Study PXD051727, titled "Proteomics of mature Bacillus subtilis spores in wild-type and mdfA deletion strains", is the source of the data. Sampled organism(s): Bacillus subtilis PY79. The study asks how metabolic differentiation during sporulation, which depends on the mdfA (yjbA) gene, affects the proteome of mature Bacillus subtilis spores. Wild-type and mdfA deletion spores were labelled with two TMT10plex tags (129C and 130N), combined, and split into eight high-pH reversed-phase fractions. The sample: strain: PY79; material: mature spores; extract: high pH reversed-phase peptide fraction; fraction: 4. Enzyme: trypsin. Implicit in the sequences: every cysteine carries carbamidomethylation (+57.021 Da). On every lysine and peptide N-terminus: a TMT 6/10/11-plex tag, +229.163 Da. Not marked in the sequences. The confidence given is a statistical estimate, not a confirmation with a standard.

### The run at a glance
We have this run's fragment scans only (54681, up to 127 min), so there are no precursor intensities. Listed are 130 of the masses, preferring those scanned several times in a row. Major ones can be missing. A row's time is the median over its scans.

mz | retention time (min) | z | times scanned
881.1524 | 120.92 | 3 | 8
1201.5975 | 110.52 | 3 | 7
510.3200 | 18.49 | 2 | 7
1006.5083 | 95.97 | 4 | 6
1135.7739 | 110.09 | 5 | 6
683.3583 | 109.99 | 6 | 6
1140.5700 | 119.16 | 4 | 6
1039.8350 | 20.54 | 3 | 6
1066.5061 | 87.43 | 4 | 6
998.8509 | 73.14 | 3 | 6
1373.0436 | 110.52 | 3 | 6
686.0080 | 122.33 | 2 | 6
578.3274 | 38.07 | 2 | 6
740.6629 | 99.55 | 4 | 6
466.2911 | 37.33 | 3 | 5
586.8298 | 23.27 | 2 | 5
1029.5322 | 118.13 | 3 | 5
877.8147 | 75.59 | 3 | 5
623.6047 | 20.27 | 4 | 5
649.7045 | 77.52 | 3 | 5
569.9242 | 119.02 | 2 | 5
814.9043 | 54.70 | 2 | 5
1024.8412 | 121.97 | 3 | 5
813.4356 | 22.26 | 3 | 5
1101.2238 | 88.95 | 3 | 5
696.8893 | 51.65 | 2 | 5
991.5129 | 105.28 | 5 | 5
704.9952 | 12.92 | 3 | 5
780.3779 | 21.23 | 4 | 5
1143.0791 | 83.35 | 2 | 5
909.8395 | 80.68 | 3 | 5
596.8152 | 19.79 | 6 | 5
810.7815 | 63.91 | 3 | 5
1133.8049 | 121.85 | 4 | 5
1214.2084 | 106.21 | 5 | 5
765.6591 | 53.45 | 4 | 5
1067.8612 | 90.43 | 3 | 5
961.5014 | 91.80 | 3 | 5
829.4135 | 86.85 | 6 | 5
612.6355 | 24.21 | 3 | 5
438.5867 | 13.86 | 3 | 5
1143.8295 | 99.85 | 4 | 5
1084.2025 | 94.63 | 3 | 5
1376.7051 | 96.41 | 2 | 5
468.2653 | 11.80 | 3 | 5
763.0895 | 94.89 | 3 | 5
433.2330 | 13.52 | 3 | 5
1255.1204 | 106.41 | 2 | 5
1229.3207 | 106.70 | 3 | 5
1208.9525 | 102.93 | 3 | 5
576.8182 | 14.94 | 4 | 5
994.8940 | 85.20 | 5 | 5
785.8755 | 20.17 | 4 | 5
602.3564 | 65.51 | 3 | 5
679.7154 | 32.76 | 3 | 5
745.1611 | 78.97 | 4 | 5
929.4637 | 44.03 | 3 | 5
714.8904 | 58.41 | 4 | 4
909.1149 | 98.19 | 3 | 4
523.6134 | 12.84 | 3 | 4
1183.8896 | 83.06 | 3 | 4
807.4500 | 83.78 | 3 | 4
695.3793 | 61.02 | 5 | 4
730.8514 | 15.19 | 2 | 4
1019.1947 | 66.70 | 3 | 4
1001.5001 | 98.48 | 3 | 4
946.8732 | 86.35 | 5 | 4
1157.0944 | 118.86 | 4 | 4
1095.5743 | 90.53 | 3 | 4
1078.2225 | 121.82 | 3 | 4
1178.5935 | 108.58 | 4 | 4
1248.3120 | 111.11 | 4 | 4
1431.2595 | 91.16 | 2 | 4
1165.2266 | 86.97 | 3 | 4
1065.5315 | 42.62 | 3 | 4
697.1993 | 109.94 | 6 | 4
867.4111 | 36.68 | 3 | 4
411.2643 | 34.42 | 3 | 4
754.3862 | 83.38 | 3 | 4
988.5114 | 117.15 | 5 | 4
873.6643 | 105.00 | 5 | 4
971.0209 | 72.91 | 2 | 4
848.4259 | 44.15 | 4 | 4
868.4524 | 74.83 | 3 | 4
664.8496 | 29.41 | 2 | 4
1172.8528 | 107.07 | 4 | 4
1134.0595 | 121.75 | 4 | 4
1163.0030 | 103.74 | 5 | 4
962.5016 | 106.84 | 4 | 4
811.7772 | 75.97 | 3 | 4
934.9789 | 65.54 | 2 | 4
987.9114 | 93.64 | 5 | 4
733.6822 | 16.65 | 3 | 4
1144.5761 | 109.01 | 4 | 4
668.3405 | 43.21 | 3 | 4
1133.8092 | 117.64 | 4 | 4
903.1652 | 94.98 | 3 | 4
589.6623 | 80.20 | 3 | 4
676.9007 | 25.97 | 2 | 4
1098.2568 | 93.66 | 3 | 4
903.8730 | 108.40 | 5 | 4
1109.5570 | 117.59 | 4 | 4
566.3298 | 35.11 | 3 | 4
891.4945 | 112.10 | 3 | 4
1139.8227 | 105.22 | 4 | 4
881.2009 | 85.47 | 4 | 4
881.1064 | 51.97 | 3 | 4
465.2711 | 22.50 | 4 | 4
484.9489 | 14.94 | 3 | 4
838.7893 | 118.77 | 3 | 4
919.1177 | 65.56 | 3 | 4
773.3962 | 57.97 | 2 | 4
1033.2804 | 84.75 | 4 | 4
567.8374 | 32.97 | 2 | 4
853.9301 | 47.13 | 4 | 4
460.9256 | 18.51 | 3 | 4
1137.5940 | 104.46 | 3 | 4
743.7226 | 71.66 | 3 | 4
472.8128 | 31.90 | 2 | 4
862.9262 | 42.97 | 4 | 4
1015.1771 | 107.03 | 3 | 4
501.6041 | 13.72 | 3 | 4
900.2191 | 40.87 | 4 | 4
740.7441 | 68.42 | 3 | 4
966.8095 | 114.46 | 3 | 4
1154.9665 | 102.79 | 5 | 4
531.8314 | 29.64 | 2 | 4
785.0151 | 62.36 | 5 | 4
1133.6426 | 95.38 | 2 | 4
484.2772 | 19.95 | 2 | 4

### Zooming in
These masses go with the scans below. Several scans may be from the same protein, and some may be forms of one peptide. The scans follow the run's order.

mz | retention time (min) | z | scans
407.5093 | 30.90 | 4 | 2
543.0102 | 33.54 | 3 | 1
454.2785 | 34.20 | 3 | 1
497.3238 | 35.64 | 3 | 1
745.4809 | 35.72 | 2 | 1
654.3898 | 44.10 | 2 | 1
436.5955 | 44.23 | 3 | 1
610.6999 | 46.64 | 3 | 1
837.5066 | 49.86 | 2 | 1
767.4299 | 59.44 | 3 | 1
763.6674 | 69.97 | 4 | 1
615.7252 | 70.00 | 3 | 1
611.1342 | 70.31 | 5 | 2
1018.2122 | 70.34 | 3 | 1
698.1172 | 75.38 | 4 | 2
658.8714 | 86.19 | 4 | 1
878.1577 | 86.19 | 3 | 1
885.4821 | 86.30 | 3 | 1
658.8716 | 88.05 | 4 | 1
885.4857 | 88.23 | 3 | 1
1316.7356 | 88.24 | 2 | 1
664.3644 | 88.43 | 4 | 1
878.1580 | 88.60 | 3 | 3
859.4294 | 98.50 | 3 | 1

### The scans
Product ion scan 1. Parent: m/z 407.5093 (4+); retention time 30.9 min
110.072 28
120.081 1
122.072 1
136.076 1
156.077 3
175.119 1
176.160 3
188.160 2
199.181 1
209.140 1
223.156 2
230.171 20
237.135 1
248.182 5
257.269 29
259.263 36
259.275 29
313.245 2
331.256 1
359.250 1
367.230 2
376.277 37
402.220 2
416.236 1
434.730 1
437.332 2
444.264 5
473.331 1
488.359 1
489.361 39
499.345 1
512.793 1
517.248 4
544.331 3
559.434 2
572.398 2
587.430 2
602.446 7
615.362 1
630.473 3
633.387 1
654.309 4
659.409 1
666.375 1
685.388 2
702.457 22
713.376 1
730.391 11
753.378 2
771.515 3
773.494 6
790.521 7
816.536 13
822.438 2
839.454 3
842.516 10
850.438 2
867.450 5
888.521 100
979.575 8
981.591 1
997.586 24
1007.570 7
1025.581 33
Fragment assignments:
- 376.277: y1 +K
- 489.361: y2 +I
- 602.446: y3 +I
- 587.430: b1 +K
- 702.457: b2 +D
- 773.494: b3 +A
- 888.521: b4 +D
- 1025.581: b5 +H
- 359.250: y1-NH3
- 1007.570: b5-H2O
- 559.434: a1
- 997.586: a5
- 110.072: H immonium
- 230.171: tag ion
Best match: KDADHIIK (99%)

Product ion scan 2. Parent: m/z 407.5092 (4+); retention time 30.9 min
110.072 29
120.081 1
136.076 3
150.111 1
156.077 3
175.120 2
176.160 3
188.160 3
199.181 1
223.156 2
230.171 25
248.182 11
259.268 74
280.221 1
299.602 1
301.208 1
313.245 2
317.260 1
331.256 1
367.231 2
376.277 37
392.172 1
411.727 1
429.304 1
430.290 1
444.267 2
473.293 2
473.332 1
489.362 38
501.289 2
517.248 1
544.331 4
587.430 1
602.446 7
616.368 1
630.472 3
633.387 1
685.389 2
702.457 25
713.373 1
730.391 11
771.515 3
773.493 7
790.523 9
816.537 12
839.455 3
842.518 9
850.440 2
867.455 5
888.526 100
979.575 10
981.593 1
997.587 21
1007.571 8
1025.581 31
The same precursor as scan 1 and at about the same time. Recurring here: scan 1's b1, b2, b3, b4, b5, y1, y2 and y3.
Fragment assignments:
- 376.277: y1 +K
- 489.362: y2 +I
- 602.446: y3 +I
- 587.430: b1 +K
- 702.457: b2 +D
- 773.493: b3 +A
- 888.526: b4 +D
- 1025.581: b5 +H
- 1007.571: b5-H2O
- 997.587: a5
- 110.072: H immonium
- 230.171: tag ion
Best match: KDADHIIK (99%)

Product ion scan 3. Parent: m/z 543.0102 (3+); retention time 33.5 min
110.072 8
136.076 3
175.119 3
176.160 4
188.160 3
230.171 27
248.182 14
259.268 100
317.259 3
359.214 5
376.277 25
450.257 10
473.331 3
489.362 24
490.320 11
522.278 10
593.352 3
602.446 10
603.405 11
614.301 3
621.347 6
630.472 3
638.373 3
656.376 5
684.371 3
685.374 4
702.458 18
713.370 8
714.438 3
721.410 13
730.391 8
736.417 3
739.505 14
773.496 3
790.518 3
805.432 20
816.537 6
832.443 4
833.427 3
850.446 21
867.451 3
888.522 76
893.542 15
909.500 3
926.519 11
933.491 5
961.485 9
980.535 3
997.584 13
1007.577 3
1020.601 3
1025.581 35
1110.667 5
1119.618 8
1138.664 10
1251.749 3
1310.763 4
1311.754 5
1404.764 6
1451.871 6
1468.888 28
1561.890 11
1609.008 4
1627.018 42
Same neutral mass as scan 1, in a different charge state, but 3 min later. Shared peaks include scan 1's b2, b3, b4, b5, y1, y2 and y3.
Fragment assignments:
- 376.277: y1 +K
- 489.362: y2 +I
- 602.446: y3 +I
- 739.505: y4 +H
- 702.458: b2 +KD
- 773.496: b3 +A
- 888.522: b4 +D
- 1025.581: b5 +H
- 1138.664: b6 +I
- 1251.749: b7 +I
- 1007.577: b5-H2O
- 997.584: a5
- 1110.667: a6
- 1627.018: precursor
- 110.072: H immonium
- 230.171: tag ion
Best match: KDADHIIK (99%)

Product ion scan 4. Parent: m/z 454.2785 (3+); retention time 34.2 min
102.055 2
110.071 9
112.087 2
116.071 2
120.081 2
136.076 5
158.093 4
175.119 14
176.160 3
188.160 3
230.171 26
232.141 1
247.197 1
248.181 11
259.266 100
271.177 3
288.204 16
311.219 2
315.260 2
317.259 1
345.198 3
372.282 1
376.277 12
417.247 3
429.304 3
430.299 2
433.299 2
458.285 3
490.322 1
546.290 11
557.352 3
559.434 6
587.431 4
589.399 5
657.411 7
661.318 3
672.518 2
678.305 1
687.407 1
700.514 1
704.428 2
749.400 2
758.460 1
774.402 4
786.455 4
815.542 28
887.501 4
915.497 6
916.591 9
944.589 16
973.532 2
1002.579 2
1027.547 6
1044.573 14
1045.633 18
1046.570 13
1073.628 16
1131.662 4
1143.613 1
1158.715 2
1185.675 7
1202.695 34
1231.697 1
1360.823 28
Fragment assignments:
- 175.119: y1 +R
- 288.204: y2 +L
- 417.247: y3 +E
- 546.290: y4 +E
- 661.318: y5 +D
- 774.402: y6 +L
- 587.431: b1 +K
- 700.514: b2 +L
- 815.542: b3 +D
- 944.589: b4 +E
- 1073.628: b5 +E
- 158.093: y1-NH3
- 271.177: y2-NH3
- 559.434: a1
- 672.518: a2
- 916.591: a4
- 1045.633: a5
- 1360.823: precursor
- 102.055: E immonium
- 112.087: R-NH3 immonium
- 230.171: tag ion
Best match: KLDEELR (99%)

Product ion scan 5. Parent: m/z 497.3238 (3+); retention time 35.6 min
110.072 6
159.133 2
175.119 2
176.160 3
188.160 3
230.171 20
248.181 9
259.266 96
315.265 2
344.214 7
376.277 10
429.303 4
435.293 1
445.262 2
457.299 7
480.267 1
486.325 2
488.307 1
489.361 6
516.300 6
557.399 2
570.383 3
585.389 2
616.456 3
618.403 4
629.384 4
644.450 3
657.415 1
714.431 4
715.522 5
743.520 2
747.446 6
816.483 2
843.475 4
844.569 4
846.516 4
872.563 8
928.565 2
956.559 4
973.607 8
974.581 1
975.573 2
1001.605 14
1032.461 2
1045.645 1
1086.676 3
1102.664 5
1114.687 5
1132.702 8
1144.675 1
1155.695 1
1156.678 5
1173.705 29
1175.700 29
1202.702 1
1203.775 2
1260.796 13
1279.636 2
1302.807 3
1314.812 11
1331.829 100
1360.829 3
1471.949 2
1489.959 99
Fragment assignments:
- 376.277: y1 +K
- 489.361: y2 +L
- 618.403: y3 +E
- 747.446: y4 +E
- 846.516: y5 +V
- 1203.775: y6 +K
- 644.450: b2 +GK
- 743.520: b3 +V
- 872.563: b4 +E
- 1001.605: b5 +E
- 1114.687: b6 +L
- 616.456: a2
- 715.522: a3
- 844.569: a4
- 973.607: a5
- 1489.959: precursor
- 230.171: tag ion
Best match: GKVEELK (90%)

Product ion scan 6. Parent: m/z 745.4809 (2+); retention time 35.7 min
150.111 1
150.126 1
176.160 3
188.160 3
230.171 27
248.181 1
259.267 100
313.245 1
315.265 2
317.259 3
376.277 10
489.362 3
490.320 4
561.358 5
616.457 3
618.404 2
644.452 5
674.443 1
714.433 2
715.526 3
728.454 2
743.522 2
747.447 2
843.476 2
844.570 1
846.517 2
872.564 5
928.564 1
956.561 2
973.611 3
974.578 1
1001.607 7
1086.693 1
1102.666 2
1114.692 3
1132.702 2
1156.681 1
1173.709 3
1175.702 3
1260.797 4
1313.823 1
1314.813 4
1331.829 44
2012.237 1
Same neutral mass as scan 5, in a different charge state and at about the same time. Recurring here: scan 5's b4, b5, b6, y1, y2, y3, y4 and y5.
Fragment assignments:
- 376.277: y1 +K
- 489.362: y2 +L
- 618.404: y3 +E
- 747.447: y4 +E
- 846.517: y5 +V
- 644.452: b2 +GK
- 743.522: b3 +V
- 872.564: b4 +E
- 1001.607: b5 +E
- 1114.692: b6 +L
- 616.457: a2
- 715.526: a3
- 844.570: a4
- 973.611: a5
- 1086.693: a6
- 230.171: tag ion
Best match: GKVEELK (99%)

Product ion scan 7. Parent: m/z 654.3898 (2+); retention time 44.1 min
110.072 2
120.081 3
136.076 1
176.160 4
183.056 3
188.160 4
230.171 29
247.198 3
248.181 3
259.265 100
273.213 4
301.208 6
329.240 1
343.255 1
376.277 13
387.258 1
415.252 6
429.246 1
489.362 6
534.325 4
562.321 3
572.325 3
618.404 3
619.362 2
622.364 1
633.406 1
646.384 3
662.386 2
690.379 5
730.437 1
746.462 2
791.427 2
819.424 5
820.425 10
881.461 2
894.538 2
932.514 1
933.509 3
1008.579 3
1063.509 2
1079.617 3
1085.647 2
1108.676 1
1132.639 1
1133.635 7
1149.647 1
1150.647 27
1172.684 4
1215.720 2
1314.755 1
Fragment assignments:
- 376.277: y1 +K
- 489.362: y2 +I
- 618.404: y3 +E
- 746.462: y4 +Q
- 301.208: b1 +A
- 415.252: b2 +N
- 562.321: b3 +F
- 690.379: b4 +Q
- 819.424: b5 +E
- 932.514: b6 +I
- 273.213: a1
- 387.258: a2
- 534.325: a3
- 662.386: a4
- 791.427: a5
- 120.081: F immonium
- 230.171: tag ion
Best match: ANFQEIK (99%)

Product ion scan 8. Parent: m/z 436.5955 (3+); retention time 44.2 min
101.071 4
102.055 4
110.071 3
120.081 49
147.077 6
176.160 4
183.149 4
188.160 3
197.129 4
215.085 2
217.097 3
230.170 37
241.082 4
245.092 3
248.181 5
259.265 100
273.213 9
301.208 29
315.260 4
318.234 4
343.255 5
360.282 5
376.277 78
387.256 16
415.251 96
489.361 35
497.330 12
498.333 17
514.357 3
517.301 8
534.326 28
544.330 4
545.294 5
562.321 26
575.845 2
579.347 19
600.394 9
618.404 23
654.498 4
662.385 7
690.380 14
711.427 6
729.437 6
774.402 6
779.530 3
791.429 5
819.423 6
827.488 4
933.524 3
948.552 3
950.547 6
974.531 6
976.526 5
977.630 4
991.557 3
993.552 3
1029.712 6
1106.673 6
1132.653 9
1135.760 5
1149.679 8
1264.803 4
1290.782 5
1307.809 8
The same neutral mass as scan 7, at another charge and at about the same time. Recurring here: scan 7's b1, b2, b3, b4, b5, y1, y2 and y3.
Fragment assignments:
- 376.277: y1 +K
- 489.361: y2 +I
- 618.404: y3 +E
- 301.208: b1 +A
- 415.251: b2 +N
- 562.321: b3 +F
- 690.380: b4 +Q
- 819.423: b5 +E
- 600.394: y3-H2O
- 729.437: y4-NH3
- 545.294: b3-NH3
- 273.213: a1
- 387.256: a2
- 534.326: a3
- 662.385: a4
- 791.429: a5
- 101.071: Q immonium
- 102.055: E immonium
- 120.081: F immonium
- 230.170: tag ion
Best match: ANFQEIK (99%)

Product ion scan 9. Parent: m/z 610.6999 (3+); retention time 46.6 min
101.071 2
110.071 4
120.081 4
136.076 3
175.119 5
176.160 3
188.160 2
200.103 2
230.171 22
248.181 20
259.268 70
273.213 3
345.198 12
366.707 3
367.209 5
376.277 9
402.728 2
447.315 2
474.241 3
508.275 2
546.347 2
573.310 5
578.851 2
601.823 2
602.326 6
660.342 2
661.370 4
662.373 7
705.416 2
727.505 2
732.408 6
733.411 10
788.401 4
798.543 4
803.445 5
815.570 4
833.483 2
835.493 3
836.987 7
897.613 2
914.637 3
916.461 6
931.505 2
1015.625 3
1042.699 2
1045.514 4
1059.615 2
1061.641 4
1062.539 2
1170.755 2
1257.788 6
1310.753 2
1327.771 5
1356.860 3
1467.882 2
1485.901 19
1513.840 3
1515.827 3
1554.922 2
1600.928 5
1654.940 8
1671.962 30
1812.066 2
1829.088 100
Fragment assignments:
- 175.119: y1 +R
- 815.570: y5
- 914.637: y6 +V
- 1042.699: y7 +Q
- 1170.755: y8 +Q
- 1257.788: y9 +S
- 1356.860: y10 +V
- 1485.901: y11 +E
- 345.198: b1 +N(+0.98)
- 474.241: b2 +E
- 573.310: b3 +V
- 660.342: b4 +S
- 788.401: b5 +Q
- 916.461: b6 +Q
- 727.505: y4-NH3
- 798.543: y5-NH3
- 897.613: y6-NH3
- 1467.882: y11-H2O
- 101.071: Q immonium
- 230.171: tag ion
Best match: N(+0.98)EVSQQVAVLKR (99%)

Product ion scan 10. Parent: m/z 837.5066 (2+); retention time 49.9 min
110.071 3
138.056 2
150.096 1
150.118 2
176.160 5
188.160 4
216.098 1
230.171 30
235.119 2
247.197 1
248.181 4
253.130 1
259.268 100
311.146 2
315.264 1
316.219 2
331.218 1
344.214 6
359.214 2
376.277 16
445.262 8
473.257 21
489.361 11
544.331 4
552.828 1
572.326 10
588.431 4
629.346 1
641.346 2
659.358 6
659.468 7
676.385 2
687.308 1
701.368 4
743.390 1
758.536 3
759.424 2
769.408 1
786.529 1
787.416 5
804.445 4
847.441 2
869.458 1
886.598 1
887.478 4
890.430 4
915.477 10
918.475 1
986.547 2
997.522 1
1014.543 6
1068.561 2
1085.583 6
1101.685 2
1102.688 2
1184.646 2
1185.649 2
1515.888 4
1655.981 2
Fragment assignments:
- 376.277: y1 +K
- 489.361: y2 +L
- 588.431: y3 +V
- 659.468: y4 +A
- 758.536: y5 +V
- 886.598: y6 +Q
- 1101.685: y8 +SQ
- 344.214: b1 +N
- 473.257: b2 +E
- 572.326: b3 +V
- 659.358: b4 +S
- 787.416: b5 +Q
- 915.477: b6 +Q
- 1014.543: b7 +V
- 1085.583: b8 +A
- 1184.646: b9 +V
- 641.346: b4-H2O
- 769.408: b5-H2O
- 997.522: b7-NH3
- 1068.561: b8-NH3
- 316.219: a1
- 445.262: a2
- 544.331: a3
- 759.424: a5
- 887.478: a6
- 986.547: a7
- 230.171: tag ion
- 1102.688: y8 13C
- 1185.649: b9 13C
Best match: NEVSQQVAVLK with an M+1 precursor (99%)

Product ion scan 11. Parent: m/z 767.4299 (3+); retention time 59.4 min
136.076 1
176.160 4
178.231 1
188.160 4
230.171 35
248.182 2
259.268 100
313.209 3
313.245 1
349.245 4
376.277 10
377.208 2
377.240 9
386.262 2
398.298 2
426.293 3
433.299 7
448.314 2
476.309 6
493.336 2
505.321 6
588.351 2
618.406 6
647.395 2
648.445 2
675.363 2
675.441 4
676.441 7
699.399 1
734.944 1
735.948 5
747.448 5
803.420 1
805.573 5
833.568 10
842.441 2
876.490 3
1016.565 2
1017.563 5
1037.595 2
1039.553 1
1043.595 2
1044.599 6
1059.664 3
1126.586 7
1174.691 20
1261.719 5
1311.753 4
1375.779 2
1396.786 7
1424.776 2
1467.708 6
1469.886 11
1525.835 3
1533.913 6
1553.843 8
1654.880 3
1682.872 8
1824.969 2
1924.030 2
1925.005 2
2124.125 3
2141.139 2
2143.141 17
Fragment assignments:
- 376.277: y1 +K
- 505.321: y2 +E
- 618.406: y3 +L
- 747.448: y4 +E
- 876.490: y5 +E
- 1039.553: y6 +Y
- 1126.586: y7 +S
- 1467.708: y10 +PED
- 1824.969: y11 +K
- 1924.030: y12 +V
- 377.240: b1 +F
- 476.309: b2 +V
- 833.568: b3 +K
- 1059.664: b5 +PE
- 1174.691: b6 +D
- 1261.719: b7 +S
- 1424.776: b8 +Y
- 1553.843: b9 +E
- 1682.872: b10 +E
- 1925.005: b12 +LE
- 349.245: a1
- 448.314: a2
- 805.573: a3
- 1396.786: a8
- 1525.835: a9
- 1654.880: a10
- 136.076: Y immonium
- 230.171: tag ion
Best match: FVKPEDSYEELEK (90%)

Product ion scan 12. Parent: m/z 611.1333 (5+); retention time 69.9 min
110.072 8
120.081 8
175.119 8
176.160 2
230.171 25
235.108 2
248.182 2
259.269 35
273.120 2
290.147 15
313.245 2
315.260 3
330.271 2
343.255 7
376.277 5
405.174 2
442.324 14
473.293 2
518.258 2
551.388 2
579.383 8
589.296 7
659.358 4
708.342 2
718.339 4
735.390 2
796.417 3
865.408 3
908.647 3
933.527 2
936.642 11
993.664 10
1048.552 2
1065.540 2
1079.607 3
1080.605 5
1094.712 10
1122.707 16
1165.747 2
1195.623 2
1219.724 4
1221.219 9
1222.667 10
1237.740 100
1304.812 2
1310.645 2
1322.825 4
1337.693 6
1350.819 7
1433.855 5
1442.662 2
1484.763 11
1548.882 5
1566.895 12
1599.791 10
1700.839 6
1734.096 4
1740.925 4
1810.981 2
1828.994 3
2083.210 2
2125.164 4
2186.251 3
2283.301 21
Fragment assignments:
- 175.119: y1 +R
- 290.147: y2 +D
- 405.174: y3 +D
- 518.258: y4 +L
- 589.296: y5 +A
- 718.339: y6 +E
- 865.408: y7 +F
- 1222.667: y8 +K
- 1337.693: y9 +D
- 1484.763: y10 +F
- 1599.791: y11 +D
- 1700.839: y12 +T
- 343.255: b1 +L
- 442.324: b2 +V
- 579.383: b3 +H
- 936.642: b4 +K
- 993.664: b5 +G
- 1122.707: b6 +E
- 1237.740: b7 +D
- 1350.819: b8 +L
- 1566.895: b10 +TD
- 1828.994: b12 +FD
- 2186.251: b13 +K
- 273.120: y2-NH3
- 1219.724: b7-H2O
- 1433.855: b9-H2O
- 1548.882: b10-H2O
- 1810.981: b12-H2O
- 315.260: a1
- 551.388: a3
- 908.647: a4
- 1094.712: a6
- 1322.825: a8
- 473.293: int. DK
- 659.358: int. KGED
- 735.390: int. DFDK
- 110.072: H immonium
- 120.081: F immonium
- 230.171: tag ion
Best match: LVHKGEDLTDFDKFEALDDR with an M+1 precursor (99%)

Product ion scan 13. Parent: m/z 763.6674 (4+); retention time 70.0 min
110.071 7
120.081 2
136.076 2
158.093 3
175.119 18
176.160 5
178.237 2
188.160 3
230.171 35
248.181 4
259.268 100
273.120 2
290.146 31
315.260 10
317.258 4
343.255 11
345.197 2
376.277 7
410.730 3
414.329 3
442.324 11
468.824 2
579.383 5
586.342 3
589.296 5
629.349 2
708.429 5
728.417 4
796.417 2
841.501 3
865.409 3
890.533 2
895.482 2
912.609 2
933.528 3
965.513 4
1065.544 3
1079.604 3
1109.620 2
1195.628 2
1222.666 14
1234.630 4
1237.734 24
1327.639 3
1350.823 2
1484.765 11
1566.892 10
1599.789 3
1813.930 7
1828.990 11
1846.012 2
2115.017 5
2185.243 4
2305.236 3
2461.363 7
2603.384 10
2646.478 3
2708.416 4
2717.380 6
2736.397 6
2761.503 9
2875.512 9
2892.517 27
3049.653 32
Fragment assignments:
- 175.119: y1 +R
- 290.146: y2 +D
- 589.296: y5 +ALD
- 865.409: y7 +FE
- 1222.666: y8 +K
- 1484.765: y10 +FD
- 1599.789: y11 +D
- 1813.930: y13 +LT
- 2115.017: y16 +GED
- 2708.416: y19 +VHK
- 343.255: b1 +L
- 442.324: b2 +V
- 579.383: b3 +H
- 468.824: b4++ +K
- 1237.734: b7 +GED
- 1350.823: b8 +L
- 1566.892: b10 +TD
- 1828.990: b12 +FD
- 2646.478: b17
- 2761.503: b18 +D
- 158.093: y1-NH3
- 273.120: y2-NH3
- 315.260: a1
- 414.329: a2
- 110.071: H immonium
- 120.081: F immonium
- 230.171: tag ion
Best match: LVHKGEDLTDFDKFEALDDR with an M+1 precursor (99%)

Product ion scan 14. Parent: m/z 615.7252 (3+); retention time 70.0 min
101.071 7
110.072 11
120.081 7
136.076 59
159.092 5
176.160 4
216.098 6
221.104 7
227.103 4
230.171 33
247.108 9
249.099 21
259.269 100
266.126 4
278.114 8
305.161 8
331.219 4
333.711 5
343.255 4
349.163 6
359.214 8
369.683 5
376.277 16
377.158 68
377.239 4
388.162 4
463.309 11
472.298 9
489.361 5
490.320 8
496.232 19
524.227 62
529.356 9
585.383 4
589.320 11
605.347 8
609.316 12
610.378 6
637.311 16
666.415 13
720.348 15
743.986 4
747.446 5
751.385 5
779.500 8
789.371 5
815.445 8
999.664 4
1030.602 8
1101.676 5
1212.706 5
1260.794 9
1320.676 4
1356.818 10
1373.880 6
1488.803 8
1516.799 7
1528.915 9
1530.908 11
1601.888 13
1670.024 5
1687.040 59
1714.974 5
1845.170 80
Relative to scan 5, this peptide measures about 355.20 Da heavier. Shared peaks include that scan's y1, y2 and y4. Moved by the same mass: scan 5's b2 to 999.664 (b5 here), b5 to 1356.818 (b8 here).
Fragment assignments:
- 376.277: y1 +K
- 489.361: y2 +L
- 747.446: y4 +EE
- 1260.794: y7 +GKV
- 1373.880: y8 +I
- 743.986: y9++ +L
- 359.214: b1 +E
- 472.298: b2 +L
- 585.383: b3 +I
- 999.664: b5 +GK
- 1356.818: b8 +VEE
- 331.219: a1
- 1845.170: precursor
- 230.171: tag ion
Best match: ELIGKVEELK (90%)
Probable second peptide in the scan: TVVHLHGGVTPDDSDGYPEAWFSK (5+, m/z 615.31): y2 463.309, b3 529.356, y3 610.378, b4 666.415, b5 779.500, b8 1030.602

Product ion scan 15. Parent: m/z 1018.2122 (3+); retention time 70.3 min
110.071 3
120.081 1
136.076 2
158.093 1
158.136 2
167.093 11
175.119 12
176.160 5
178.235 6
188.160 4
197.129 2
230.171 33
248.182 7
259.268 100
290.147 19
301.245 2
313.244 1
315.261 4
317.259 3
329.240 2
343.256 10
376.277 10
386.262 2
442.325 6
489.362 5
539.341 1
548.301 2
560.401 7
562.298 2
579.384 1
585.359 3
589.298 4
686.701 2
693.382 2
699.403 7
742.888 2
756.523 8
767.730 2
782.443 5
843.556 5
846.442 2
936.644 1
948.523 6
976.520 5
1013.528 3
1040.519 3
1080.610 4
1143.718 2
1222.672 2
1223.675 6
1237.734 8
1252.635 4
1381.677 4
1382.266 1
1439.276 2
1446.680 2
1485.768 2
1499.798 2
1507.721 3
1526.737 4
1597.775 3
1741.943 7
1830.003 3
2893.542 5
Fragment assignments:
- 175.119: y1 +R
- 290.147: y2 +D
- 589.298: y5 +ALD
- 1222.672: y8 +KFE
- 742.888: y10++ +FD
- 343.256: b1 +L
- 442.325: b2 +V
- 579.384: b3 +H
- 936.644: b4 +K
- 1237.734: b7 +GED
- 158.093: y1-NH3
- 315.261: a1
- 110.071: H immonium
- 120.081: F immonium
- 230.171: tag ion
- 1223.675: y8 13C
Best match: LVHKGEDLTDFDKFEALDDR with an M+2 precursor (90%)

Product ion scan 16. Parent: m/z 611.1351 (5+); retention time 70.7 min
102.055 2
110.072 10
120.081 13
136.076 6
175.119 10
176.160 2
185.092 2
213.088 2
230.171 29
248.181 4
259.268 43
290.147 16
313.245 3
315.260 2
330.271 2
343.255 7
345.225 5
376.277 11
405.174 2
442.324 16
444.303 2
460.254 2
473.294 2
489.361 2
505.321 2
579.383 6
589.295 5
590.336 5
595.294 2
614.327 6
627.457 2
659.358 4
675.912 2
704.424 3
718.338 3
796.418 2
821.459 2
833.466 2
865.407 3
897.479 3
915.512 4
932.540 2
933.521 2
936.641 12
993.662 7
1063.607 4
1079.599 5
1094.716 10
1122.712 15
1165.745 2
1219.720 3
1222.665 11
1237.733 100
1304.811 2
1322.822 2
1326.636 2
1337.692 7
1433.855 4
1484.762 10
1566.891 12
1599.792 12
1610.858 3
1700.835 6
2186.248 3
Fragment assignments:
- 175.119: y1 +R
- 290.147: y2 +D
- 405.174: y3 +D
- 589.295: y5 +AL
- 718.338: y6 +E
- 865.407: y7 +F
- 1222.665: y8 +K
- 1337.692: y9 +D
- 1484.762: y10 +F
- 1599.792: y11 +D
- 1700.835: y12 +T
- 343.255: b1 +L
- 442.324: b2 +V
- 579.383: b3 +H
- 936.641: b4 +K
- 993.662: b5 +G
- 1122.712: b6 +E
- 1237.733: b7 +D
- 675.912: b8++ +L
- 1566.891: b10 +TD
- 2186.248: b13 +FDK
- 821.459: b15+++ +FE
- 1219.720: b7-H2O
- 1433.855: b9-H2O
- 315.260: a1
- 1094.716: a6
- 473.294: int. DK
- 659.358: int. KGED
- 102.055: E immonium
- 110.072: H immonium
- 120.081: F immonium
- 230.171: tag ion
Best match: LVHKGEDLTDFDKFEALDDR with an M+1 precursor (99%)

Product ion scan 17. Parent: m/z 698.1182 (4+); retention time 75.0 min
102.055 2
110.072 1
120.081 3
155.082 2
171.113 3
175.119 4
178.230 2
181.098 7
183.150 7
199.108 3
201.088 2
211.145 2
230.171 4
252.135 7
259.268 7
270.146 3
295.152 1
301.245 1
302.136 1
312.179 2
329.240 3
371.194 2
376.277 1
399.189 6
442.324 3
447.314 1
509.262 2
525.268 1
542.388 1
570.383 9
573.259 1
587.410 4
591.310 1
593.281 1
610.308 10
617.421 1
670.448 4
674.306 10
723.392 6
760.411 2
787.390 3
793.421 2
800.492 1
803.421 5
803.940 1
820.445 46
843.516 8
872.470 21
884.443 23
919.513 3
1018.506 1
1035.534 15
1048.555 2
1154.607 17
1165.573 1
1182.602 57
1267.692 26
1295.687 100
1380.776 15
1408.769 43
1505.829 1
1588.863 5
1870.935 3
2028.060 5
Fragment assignments:
- 175.119: y1 +R
- 312.179: y2 +H
- 573.259: y4 +NM(+15.99)
- 674.306: y5 +T
- 787.390: y6 +I
- 884.443: y7 +P
- 872.470: b5
- 1035.534: b6 +Y
- 1182.602: b7 +F
- 1295.687: b8 +L
- 1408.769: b9 +I
- 1505.829: b10 +P
- 803.940: b11++ +T
- 295.152: y2-NH3
- 610.308: y5-CH4SO
- 723.392: y6-CH4SO
- 820.445: y7-CH4SO
- 919.513: y8-CH4SO
- 1048.555: y9-CH4SO
- 1018.506: b6-NH3
- 509.262: b6-H2O++
- 1165.573: b7-NH3
- 1588.863: b11-H2O
- 1154.607: a7
- 1267.692: a8
- 1380.776: a9
- 171.113: int. PT-CO
- 181.098: int. PT-H2O
- 183.150: int. IP-CO
- 199.108: int. PT
- 201.088: int. AE
- 211.145: int. IP
- 252.135: int. PTA-H2O
- 270.146: int. PTA
- 302.136: int. TAE
- 399.189: int. PTAE
- 102.055: E immonium
- 110.072: H immonium
- 120.081: F immonium
- 230.171: tag ion
Best match: IREEDYFLIPTAEVPITNM(+15.99)HR (99%)

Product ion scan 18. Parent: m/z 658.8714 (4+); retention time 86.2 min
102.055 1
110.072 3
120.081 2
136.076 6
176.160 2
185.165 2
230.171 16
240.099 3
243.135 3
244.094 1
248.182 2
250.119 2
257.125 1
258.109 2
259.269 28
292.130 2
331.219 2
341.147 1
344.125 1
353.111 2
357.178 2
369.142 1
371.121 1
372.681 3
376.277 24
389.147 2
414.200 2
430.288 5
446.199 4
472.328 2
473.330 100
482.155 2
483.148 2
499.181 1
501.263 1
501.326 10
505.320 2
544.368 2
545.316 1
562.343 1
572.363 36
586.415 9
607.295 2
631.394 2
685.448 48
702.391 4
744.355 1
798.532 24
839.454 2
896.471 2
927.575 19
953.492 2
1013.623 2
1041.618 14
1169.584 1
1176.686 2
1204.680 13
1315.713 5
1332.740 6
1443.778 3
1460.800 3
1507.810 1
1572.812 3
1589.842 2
Fragment assignments:
- 376.277: y1 +K
- 473.330: y2 +P
- 586.415: y3 +I
- 331.219: b1 +T
- 430.288: b2 +V
- 501.326: b3 +A
- 572.363: b4 +A
- 685.448: b5 +I
- 798.532: b6 +L
- 927.575: b7 +E
- 1041.618: b8 +N
- 1204.680: b9 +Y
- 1332.740: b10 +Q
- 1460.800: b11 +Q
- 1589.842: b12 +E
- 1315.713: b10-NH3
- 1443.778: b11-NH3
- 1572.812: b12-NH3
- 544.368: a4
- 1013.623: a8
- 1176.686: a9
- 240.099: int. QE-H2O
- 243.135: int. LE
- 244.094: int. EN
- 257.125: int. QQ
- 258.109: int. QE
- 292.130: int. YQ
- 357.178: int. LEN
- 102.055: E immonium
- 136.076: Y immonium
- 230.171: tag ion
Best match: TVAAILENYQQEDGSVVIPK (99%)

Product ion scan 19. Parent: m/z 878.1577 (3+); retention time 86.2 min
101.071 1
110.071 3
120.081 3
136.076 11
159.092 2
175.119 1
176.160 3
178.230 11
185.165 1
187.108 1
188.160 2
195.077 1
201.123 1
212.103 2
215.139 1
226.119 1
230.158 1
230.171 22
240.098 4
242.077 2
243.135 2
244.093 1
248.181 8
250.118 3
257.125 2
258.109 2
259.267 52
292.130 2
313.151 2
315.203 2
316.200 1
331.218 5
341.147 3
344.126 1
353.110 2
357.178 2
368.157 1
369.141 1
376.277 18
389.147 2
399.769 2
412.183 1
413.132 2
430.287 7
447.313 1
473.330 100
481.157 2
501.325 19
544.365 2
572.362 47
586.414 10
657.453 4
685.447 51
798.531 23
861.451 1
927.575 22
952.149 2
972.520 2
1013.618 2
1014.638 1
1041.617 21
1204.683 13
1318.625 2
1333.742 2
The same neutral mass as scan 18, at another charge and at about the same time. Shared peaks include scan 18's b5, b6, b7, b8, b9, y1, y2 and y3.
Fragment assignments:
- 376.277: y1 +K
- 473.330: y2 +P
- 586.414: y3 +I
- 331.218: b1 +T
- 430.287: b2 +V
- 501.325: b3 +A
- 572.362: b4 +A
- 685.447: b5 +I
- 798.531: b6 +L
- 927.575: b7 +E
- 1041.617: b8 +N
- 1204.683: b9 +Y
- 544.365: a4
- 657.453: a5
- 1013.618: a8
- 187.108: int. SV
- 215.139: int. LE-CO
- 240.098: int. QE-H2O
- 243.135: int. LE
- 244.093: int. EN
- 257.125: int. QQ
- 258.109: int. QE
- 292.130: int. YQ
- 357.178: int. LEN
- 101.071: Q immonium
- 136.076: Y immonium
- 230.171: tag ion
Best match: TVAAILENYQQEDGSVVIPK (99%)

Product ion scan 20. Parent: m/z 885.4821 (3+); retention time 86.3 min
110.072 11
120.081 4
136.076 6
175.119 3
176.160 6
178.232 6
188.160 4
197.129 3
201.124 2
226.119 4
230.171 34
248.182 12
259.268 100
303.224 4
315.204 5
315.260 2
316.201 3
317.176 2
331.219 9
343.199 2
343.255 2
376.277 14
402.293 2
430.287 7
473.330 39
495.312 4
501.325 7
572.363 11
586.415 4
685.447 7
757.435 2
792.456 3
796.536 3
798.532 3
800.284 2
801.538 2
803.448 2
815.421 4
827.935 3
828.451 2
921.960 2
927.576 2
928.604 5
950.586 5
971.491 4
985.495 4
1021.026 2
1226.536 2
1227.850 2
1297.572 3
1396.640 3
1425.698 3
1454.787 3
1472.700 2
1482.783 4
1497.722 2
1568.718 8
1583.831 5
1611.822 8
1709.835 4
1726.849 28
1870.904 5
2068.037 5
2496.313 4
Against scan 18, the neutral mass is about 21.97 Da heavier. The peaks in common include that scan's b2, b3, b4, b5, b6, y1, y2 and y3. Shifted by that mass: scan 18's b11 to 1482.783, b12 to 1611.822.
Fragment assignments:
- 376.277: y1 +K
- 473.330: y2 +P
- 586.415: y3 +I
- 928.604: y7
- 331.219: b1 +T
- 430.287: b2 +V
- 501.325: b3 +A
- 572.363: b4 +A
- 685.447: b5 +I
- 798.532: b6 +L
- 1482.783: b11
- 1611.822: b12 +E
- 1726.849: b13 +D
- 1870.904: b15 +GS
- 1709.835: b13-NH3
- 303.224: a1
- 402.293: a2
- 1454.787: a11
- 1583.831: a12
- 343.199: int. GSVV
- 136.076: Y immonium
- 230.171: tag ion
Best match: TVAAILENYQQEDGSVVIPK plus a sodium ion in place of a proton (+21.982 Da), site not determined (90%)

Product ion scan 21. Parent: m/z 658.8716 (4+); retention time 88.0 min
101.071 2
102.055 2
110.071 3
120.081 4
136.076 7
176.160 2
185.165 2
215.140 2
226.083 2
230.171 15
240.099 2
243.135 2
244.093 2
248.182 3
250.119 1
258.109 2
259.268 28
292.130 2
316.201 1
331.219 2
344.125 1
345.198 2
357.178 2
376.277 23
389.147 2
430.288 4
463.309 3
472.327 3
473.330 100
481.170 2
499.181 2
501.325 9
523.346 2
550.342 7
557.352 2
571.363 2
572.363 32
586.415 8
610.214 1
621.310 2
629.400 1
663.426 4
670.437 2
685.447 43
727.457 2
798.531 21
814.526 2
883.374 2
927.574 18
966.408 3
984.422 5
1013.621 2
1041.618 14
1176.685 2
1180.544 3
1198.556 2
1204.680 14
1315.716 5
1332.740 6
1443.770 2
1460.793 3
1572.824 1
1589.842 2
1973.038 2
Same precursor as scan 18, but 2 min later. The peaks in common include scan 18's b8, b9, b10, b11, b12, y1, y2 and y3.
Fragment assignments:
- 376.277: y1 +K
- 473.330: y2 +P
- 586.415: y3 +I
- 331.219: b1 +T
- 430.288: b2 +V
- 501.325: b3 +A
- 572.363: b4 +A
- 685.447: b5 +I
- 798.531: b6 +L
- 927.574: b7 +E
- 1041.618: b8 +N
- 1204.680: b9 +Y
- 1332.740: b10 +Q
- 1460.793: b11 +Q
- 1589.842: b12 +E
- 1315.716: b10-NH3
- 1443.770: b11-NH3
- 1572.824: b12-NH3
- 1013.621: a8
- 1176.685: a9
- 215.140: int. LE-CO
- 226.083: int. EN-H2O
- 240.099: int. QE-H2O
- 243.135: int. LE
- 244.093: int. EN
- 258.109: int. QE
- 292.130: int. YQ
- 357.178: int. LEN
- 101.071: Q immonium
- 102.055: E immonium
- 136.076: Y immonium
- 230.171: tag ion
Best match: TVAAILENYQQEDGSVVIPK (99%)

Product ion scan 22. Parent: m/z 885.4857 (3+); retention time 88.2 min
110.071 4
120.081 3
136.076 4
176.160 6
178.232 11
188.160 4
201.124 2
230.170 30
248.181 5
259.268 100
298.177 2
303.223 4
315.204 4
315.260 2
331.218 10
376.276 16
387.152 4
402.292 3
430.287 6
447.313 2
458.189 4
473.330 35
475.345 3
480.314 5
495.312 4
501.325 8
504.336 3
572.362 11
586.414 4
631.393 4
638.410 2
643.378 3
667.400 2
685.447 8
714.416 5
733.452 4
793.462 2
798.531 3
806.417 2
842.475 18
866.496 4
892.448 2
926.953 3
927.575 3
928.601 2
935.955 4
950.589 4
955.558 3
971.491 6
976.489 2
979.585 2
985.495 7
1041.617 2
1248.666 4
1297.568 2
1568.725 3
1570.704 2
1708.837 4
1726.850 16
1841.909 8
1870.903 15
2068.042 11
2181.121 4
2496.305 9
Same precursor as scan 20, but 2 min later. A modification may sit on another residue here, which would move the fragments between the two sites. Recurring here: scan 20's b5, b6, b13, b15, y1, y2, y3 and y7.
Fragment assignments:
- 376.276: y1 +K
- 473.330: y2 +P
- 586.414: y3 +I
- 928.601: y7
- 331.218: b1 +T
- 430.287: b2 +V
- 501.325: b3 +A
- 572.362: b4 +A
- 685.447: b5 +I
- 798.531: b6 +L
- 927.575: b7 +E
- 1041.617: b8 +N
- 1726.850: b13
- 1870.903: b15 +GS
- 1708.837: b13-H2O
- 303.223: a1
- 402.292: a2
- 136.076: Y immonium
- 230.170: tag ion
Best match: TVAAILENYQQEDGSVVIPK plus a sodium ion in place of a proton (+21.982 Da), site not determined (90%)

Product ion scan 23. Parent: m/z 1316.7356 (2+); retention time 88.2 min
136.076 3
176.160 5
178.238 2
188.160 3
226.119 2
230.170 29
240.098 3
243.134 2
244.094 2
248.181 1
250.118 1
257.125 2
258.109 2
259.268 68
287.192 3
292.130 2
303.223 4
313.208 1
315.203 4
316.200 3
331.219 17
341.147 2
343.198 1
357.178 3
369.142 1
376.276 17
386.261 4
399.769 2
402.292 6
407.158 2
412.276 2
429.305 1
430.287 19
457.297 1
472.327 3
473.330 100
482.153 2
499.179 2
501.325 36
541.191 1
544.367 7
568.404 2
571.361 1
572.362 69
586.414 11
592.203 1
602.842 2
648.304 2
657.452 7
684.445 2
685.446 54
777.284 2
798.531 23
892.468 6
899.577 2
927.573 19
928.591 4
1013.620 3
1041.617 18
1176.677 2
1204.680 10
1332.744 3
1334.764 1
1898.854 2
The same neutral mass as scan 18, at another charge, but 2 min later. Recurring here: scan 18's b6, b7, b8, b9, b10, y1, y2 and y3.
Fragment assignments:
- 376.276: y1 +K
- 473.330: y2 +P
- 586.414: y3 +I
- 331.219: b1 +T
- 430.287: b2 +V
- 501.325: b3 +A
- 572.362: b4 +A
- 685.446: b5 +I
- 798.531: b6 +L
- 927.573: b7 +E
- 1041.617: b8 +N
- 1204.680: b9 +Y
- 1332.744: b10 +Q
- 568.404: y3-H2O
- 412.276: b2-H2O
- 303.223: a1
- 402.292: a2
- 544.367: a4
- 657.452: a5
- 899.577: a7
- 1013.620: a8
- 240.098: int. QE-H2O
- 243.134: int. LE
- 244.094: int. EN
- 257.125: int. QQ
- 258.109: int. QE
- 292.130: int. YQ
- 343.198: int. GSVV
- 357.178: int. LEN
- 407.158: int. ENY
- 136.076: Y immonium
- 230.170: tag ion
Best match: TVAAILENYQQEDGSVVIPK (99%)

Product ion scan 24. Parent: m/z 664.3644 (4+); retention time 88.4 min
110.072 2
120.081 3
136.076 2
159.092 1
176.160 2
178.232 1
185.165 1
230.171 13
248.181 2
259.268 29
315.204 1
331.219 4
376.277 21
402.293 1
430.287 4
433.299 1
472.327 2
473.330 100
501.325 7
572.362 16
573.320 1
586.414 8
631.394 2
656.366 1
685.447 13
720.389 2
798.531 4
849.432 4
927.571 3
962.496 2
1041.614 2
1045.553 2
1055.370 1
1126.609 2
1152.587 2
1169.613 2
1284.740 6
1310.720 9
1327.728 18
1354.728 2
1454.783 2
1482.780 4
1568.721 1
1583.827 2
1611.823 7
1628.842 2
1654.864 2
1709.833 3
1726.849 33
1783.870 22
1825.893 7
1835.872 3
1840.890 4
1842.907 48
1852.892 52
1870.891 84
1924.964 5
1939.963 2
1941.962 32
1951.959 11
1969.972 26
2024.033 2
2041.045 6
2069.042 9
Same neutral mass and time as scan 22, whose b5, b6, b7, b8, b13, b15, y2 and y3 recur. So it is probably the same peptide, although on its own this scan gives no match.
Fragment assignments: -
Best match: unassigned

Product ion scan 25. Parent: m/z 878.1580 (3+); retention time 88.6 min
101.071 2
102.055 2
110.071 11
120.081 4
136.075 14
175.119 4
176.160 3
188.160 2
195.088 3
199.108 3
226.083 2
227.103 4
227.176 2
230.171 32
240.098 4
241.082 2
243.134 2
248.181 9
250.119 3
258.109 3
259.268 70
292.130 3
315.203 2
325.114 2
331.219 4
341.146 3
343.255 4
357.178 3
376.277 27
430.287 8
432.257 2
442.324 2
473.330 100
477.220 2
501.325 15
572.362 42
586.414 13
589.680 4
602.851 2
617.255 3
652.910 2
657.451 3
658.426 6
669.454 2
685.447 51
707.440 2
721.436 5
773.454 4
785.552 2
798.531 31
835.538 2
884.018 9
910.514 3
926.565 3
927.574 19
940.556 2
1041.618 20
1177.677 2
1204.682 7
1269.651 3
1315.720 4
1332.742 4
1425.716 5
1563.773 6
The same precursor as scan 19, but 2 min later. The peaks in common include that scan's b5, b6, b7, b8, b9, y1, y2 and y3.
Fragment assignments:
- 376.277: y1 +K
- 473.330: y2 +P
- 586.414: y3 +I
- 331.219: b1 +T
- 430.287: b2 +V
- 501.325: b3 +A
- 572.362: b4 +A
- 685.447: b5 +I
- 798.531: b6 +L
- 927.574: b7 +E
- 1041.618: b8 +N
- 1204.682: b9 +Y
- 1332.742: b10 +Q
- 1315.720: b10-NH3
- 657.451: a5
- 227.176: int. IL
- 240.098: int. QE-H2O
- 243.134: int. LE
- 258.109: int. QE
- 292.130: int. YQ
- 357.178: int. LEN
- 101.071: Q immonium
- 102.055: E immonium
- 136.075: Y immonium
- 230.171: tag ion
Best match: TVAAILENYQQEDGSVVIPK (99%)

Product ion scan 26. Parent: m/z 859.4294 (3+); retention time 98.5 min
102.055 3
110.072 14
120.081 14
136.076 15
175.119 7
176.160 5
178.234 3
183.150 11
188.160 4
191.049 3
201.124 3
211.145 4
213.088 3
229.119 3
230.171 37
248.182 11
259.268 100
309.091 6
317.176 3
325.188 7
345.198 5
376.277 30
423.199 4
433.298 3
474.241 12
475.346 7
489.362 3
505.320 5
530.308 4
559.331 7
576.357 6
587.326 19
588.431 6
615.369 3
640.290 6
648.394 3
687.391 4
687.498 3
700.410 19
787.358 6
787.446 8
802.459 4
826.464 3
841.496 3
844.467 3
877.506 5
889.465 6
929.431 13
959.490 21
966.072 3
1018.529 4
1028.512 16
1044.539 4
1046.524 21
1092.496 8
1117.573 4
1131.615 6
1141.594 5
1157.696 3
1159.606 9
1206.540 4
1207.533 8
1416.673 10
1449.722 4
Fragment assignments:
- 175.119: y1 +R
- 640.290: y5
- 787.358: y6 +F
- 929.431: y8 +AA
- 1092.496: y9 +Y
- 1206.540: y10 +N
- 1416.673: y12 +PI
- 345.198: b1 +D
- 474.241: b2 +E
- 587.326: b3 +I
- 700.410: b4 +L
- 787.446: b5 +S
- 844.467: b6 +G
- 959.490: b7 +D
- 1046.524: b8 +S
- 1159.606: b9 +L
- 1028.512: b8-H2O
- 1141.594: b9-H2O
- 559.331: a3
- 1018.529: a8
- 1131.615: a9
- 325.188: int. PIN
- 102.055: E immonium
- 120.081: F immonium
- 136.076: Y immonium
- 230.171: tag ion
- 1207.533: y10 13C
Best match: DEILSGDSLPINYAAFSACFR with an M+1 precursor (99%)

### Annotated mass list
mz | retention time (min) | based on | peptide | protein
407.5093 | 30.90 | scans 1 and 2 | KDADHIIK | serS
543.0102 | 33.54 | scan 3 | KDADHIIK | serS
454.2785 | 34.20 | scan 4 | KLDEELR | serS
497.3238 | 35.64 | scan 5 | GKVEELK | serS (or a close relative)
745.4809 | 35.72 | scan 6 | GKVEELK | serS (or a close relative)
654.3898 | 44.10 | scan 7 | ANFQEIK | serS
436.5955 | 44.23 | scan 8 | ANFQEIK | serS
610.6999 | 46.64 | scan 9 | N(+0.98)EVSQQVAVLKR | serS
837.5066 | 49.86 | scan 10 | NEVSQQVAVLK with an M+1 precursor | serS
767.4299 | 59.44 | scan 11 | FVKPEDSYEELEK | serS
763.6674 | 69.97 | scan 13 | LVHKGEDLTDFDKFEALDDR with an M+1 precursor | serS
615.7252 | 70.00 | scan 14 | ELIGKVEELK | serS
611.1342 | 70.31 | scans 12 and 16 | LVHKGEDLTDFDKFEALDDR with an M+1 precursor | serS
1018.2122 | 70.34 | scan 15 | LVHKGEDLTDFDKFEALDDR with an M+2 precursor | serS
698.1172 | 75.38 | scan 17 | IREEDYFLIPTAEVPITNM(+15.99)HR | serS
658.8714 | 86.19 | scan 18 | TVAAILENYQQEDGSVVIPK | serS
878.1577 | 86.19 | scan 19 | TVAAILENYQQEDGSVVIPK | serS
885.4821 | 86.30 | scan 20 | TVAAILENYQQEDGSVVIPK with a sodium ion in place of a proton (+21.982 Da); the site is not settled | serS
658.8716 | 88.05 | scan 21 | TVAAILENYQQEDGSVVIPK | serS
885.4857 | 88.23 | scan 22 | TVAAILENYQQEDGSVVIPK, carrying a sodium ion in place of a proton (+21.982 Da) at an undetermined site | serS
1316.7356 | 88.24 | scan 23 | TVAAILENYQQEDGSVVIPK | serS
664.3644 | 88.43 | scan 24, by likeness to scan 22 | TVAAILENYQQEDGSVVIPK + a sodium ion in place of a proton (+21.982 Da) (site open) | serS
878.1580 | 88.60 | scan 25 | TVAAILENYQQEDGSVVIPK | serS
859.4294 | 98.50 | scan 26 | DEILSGDSLPINYAAFSACFR with an M+1 precursor | serS

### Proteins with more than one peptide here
- Scans 1, 2, 3, 4, 5, 6, 7, 8, 9, 10, 11, 12, 13, 14, 15, 16, 17, 18, 19, 20, 21, 22, 23, 25 and 26: 12 peptides of Serine--tRNA ligase (serS, P37464). These scans cover residues 9-15, 18-37, 40-49, 53-64, 67-74, 85-91, 221-262, 289-301 and 392-411 of its 425 residues. 1 of the peptides could also come from a close relative.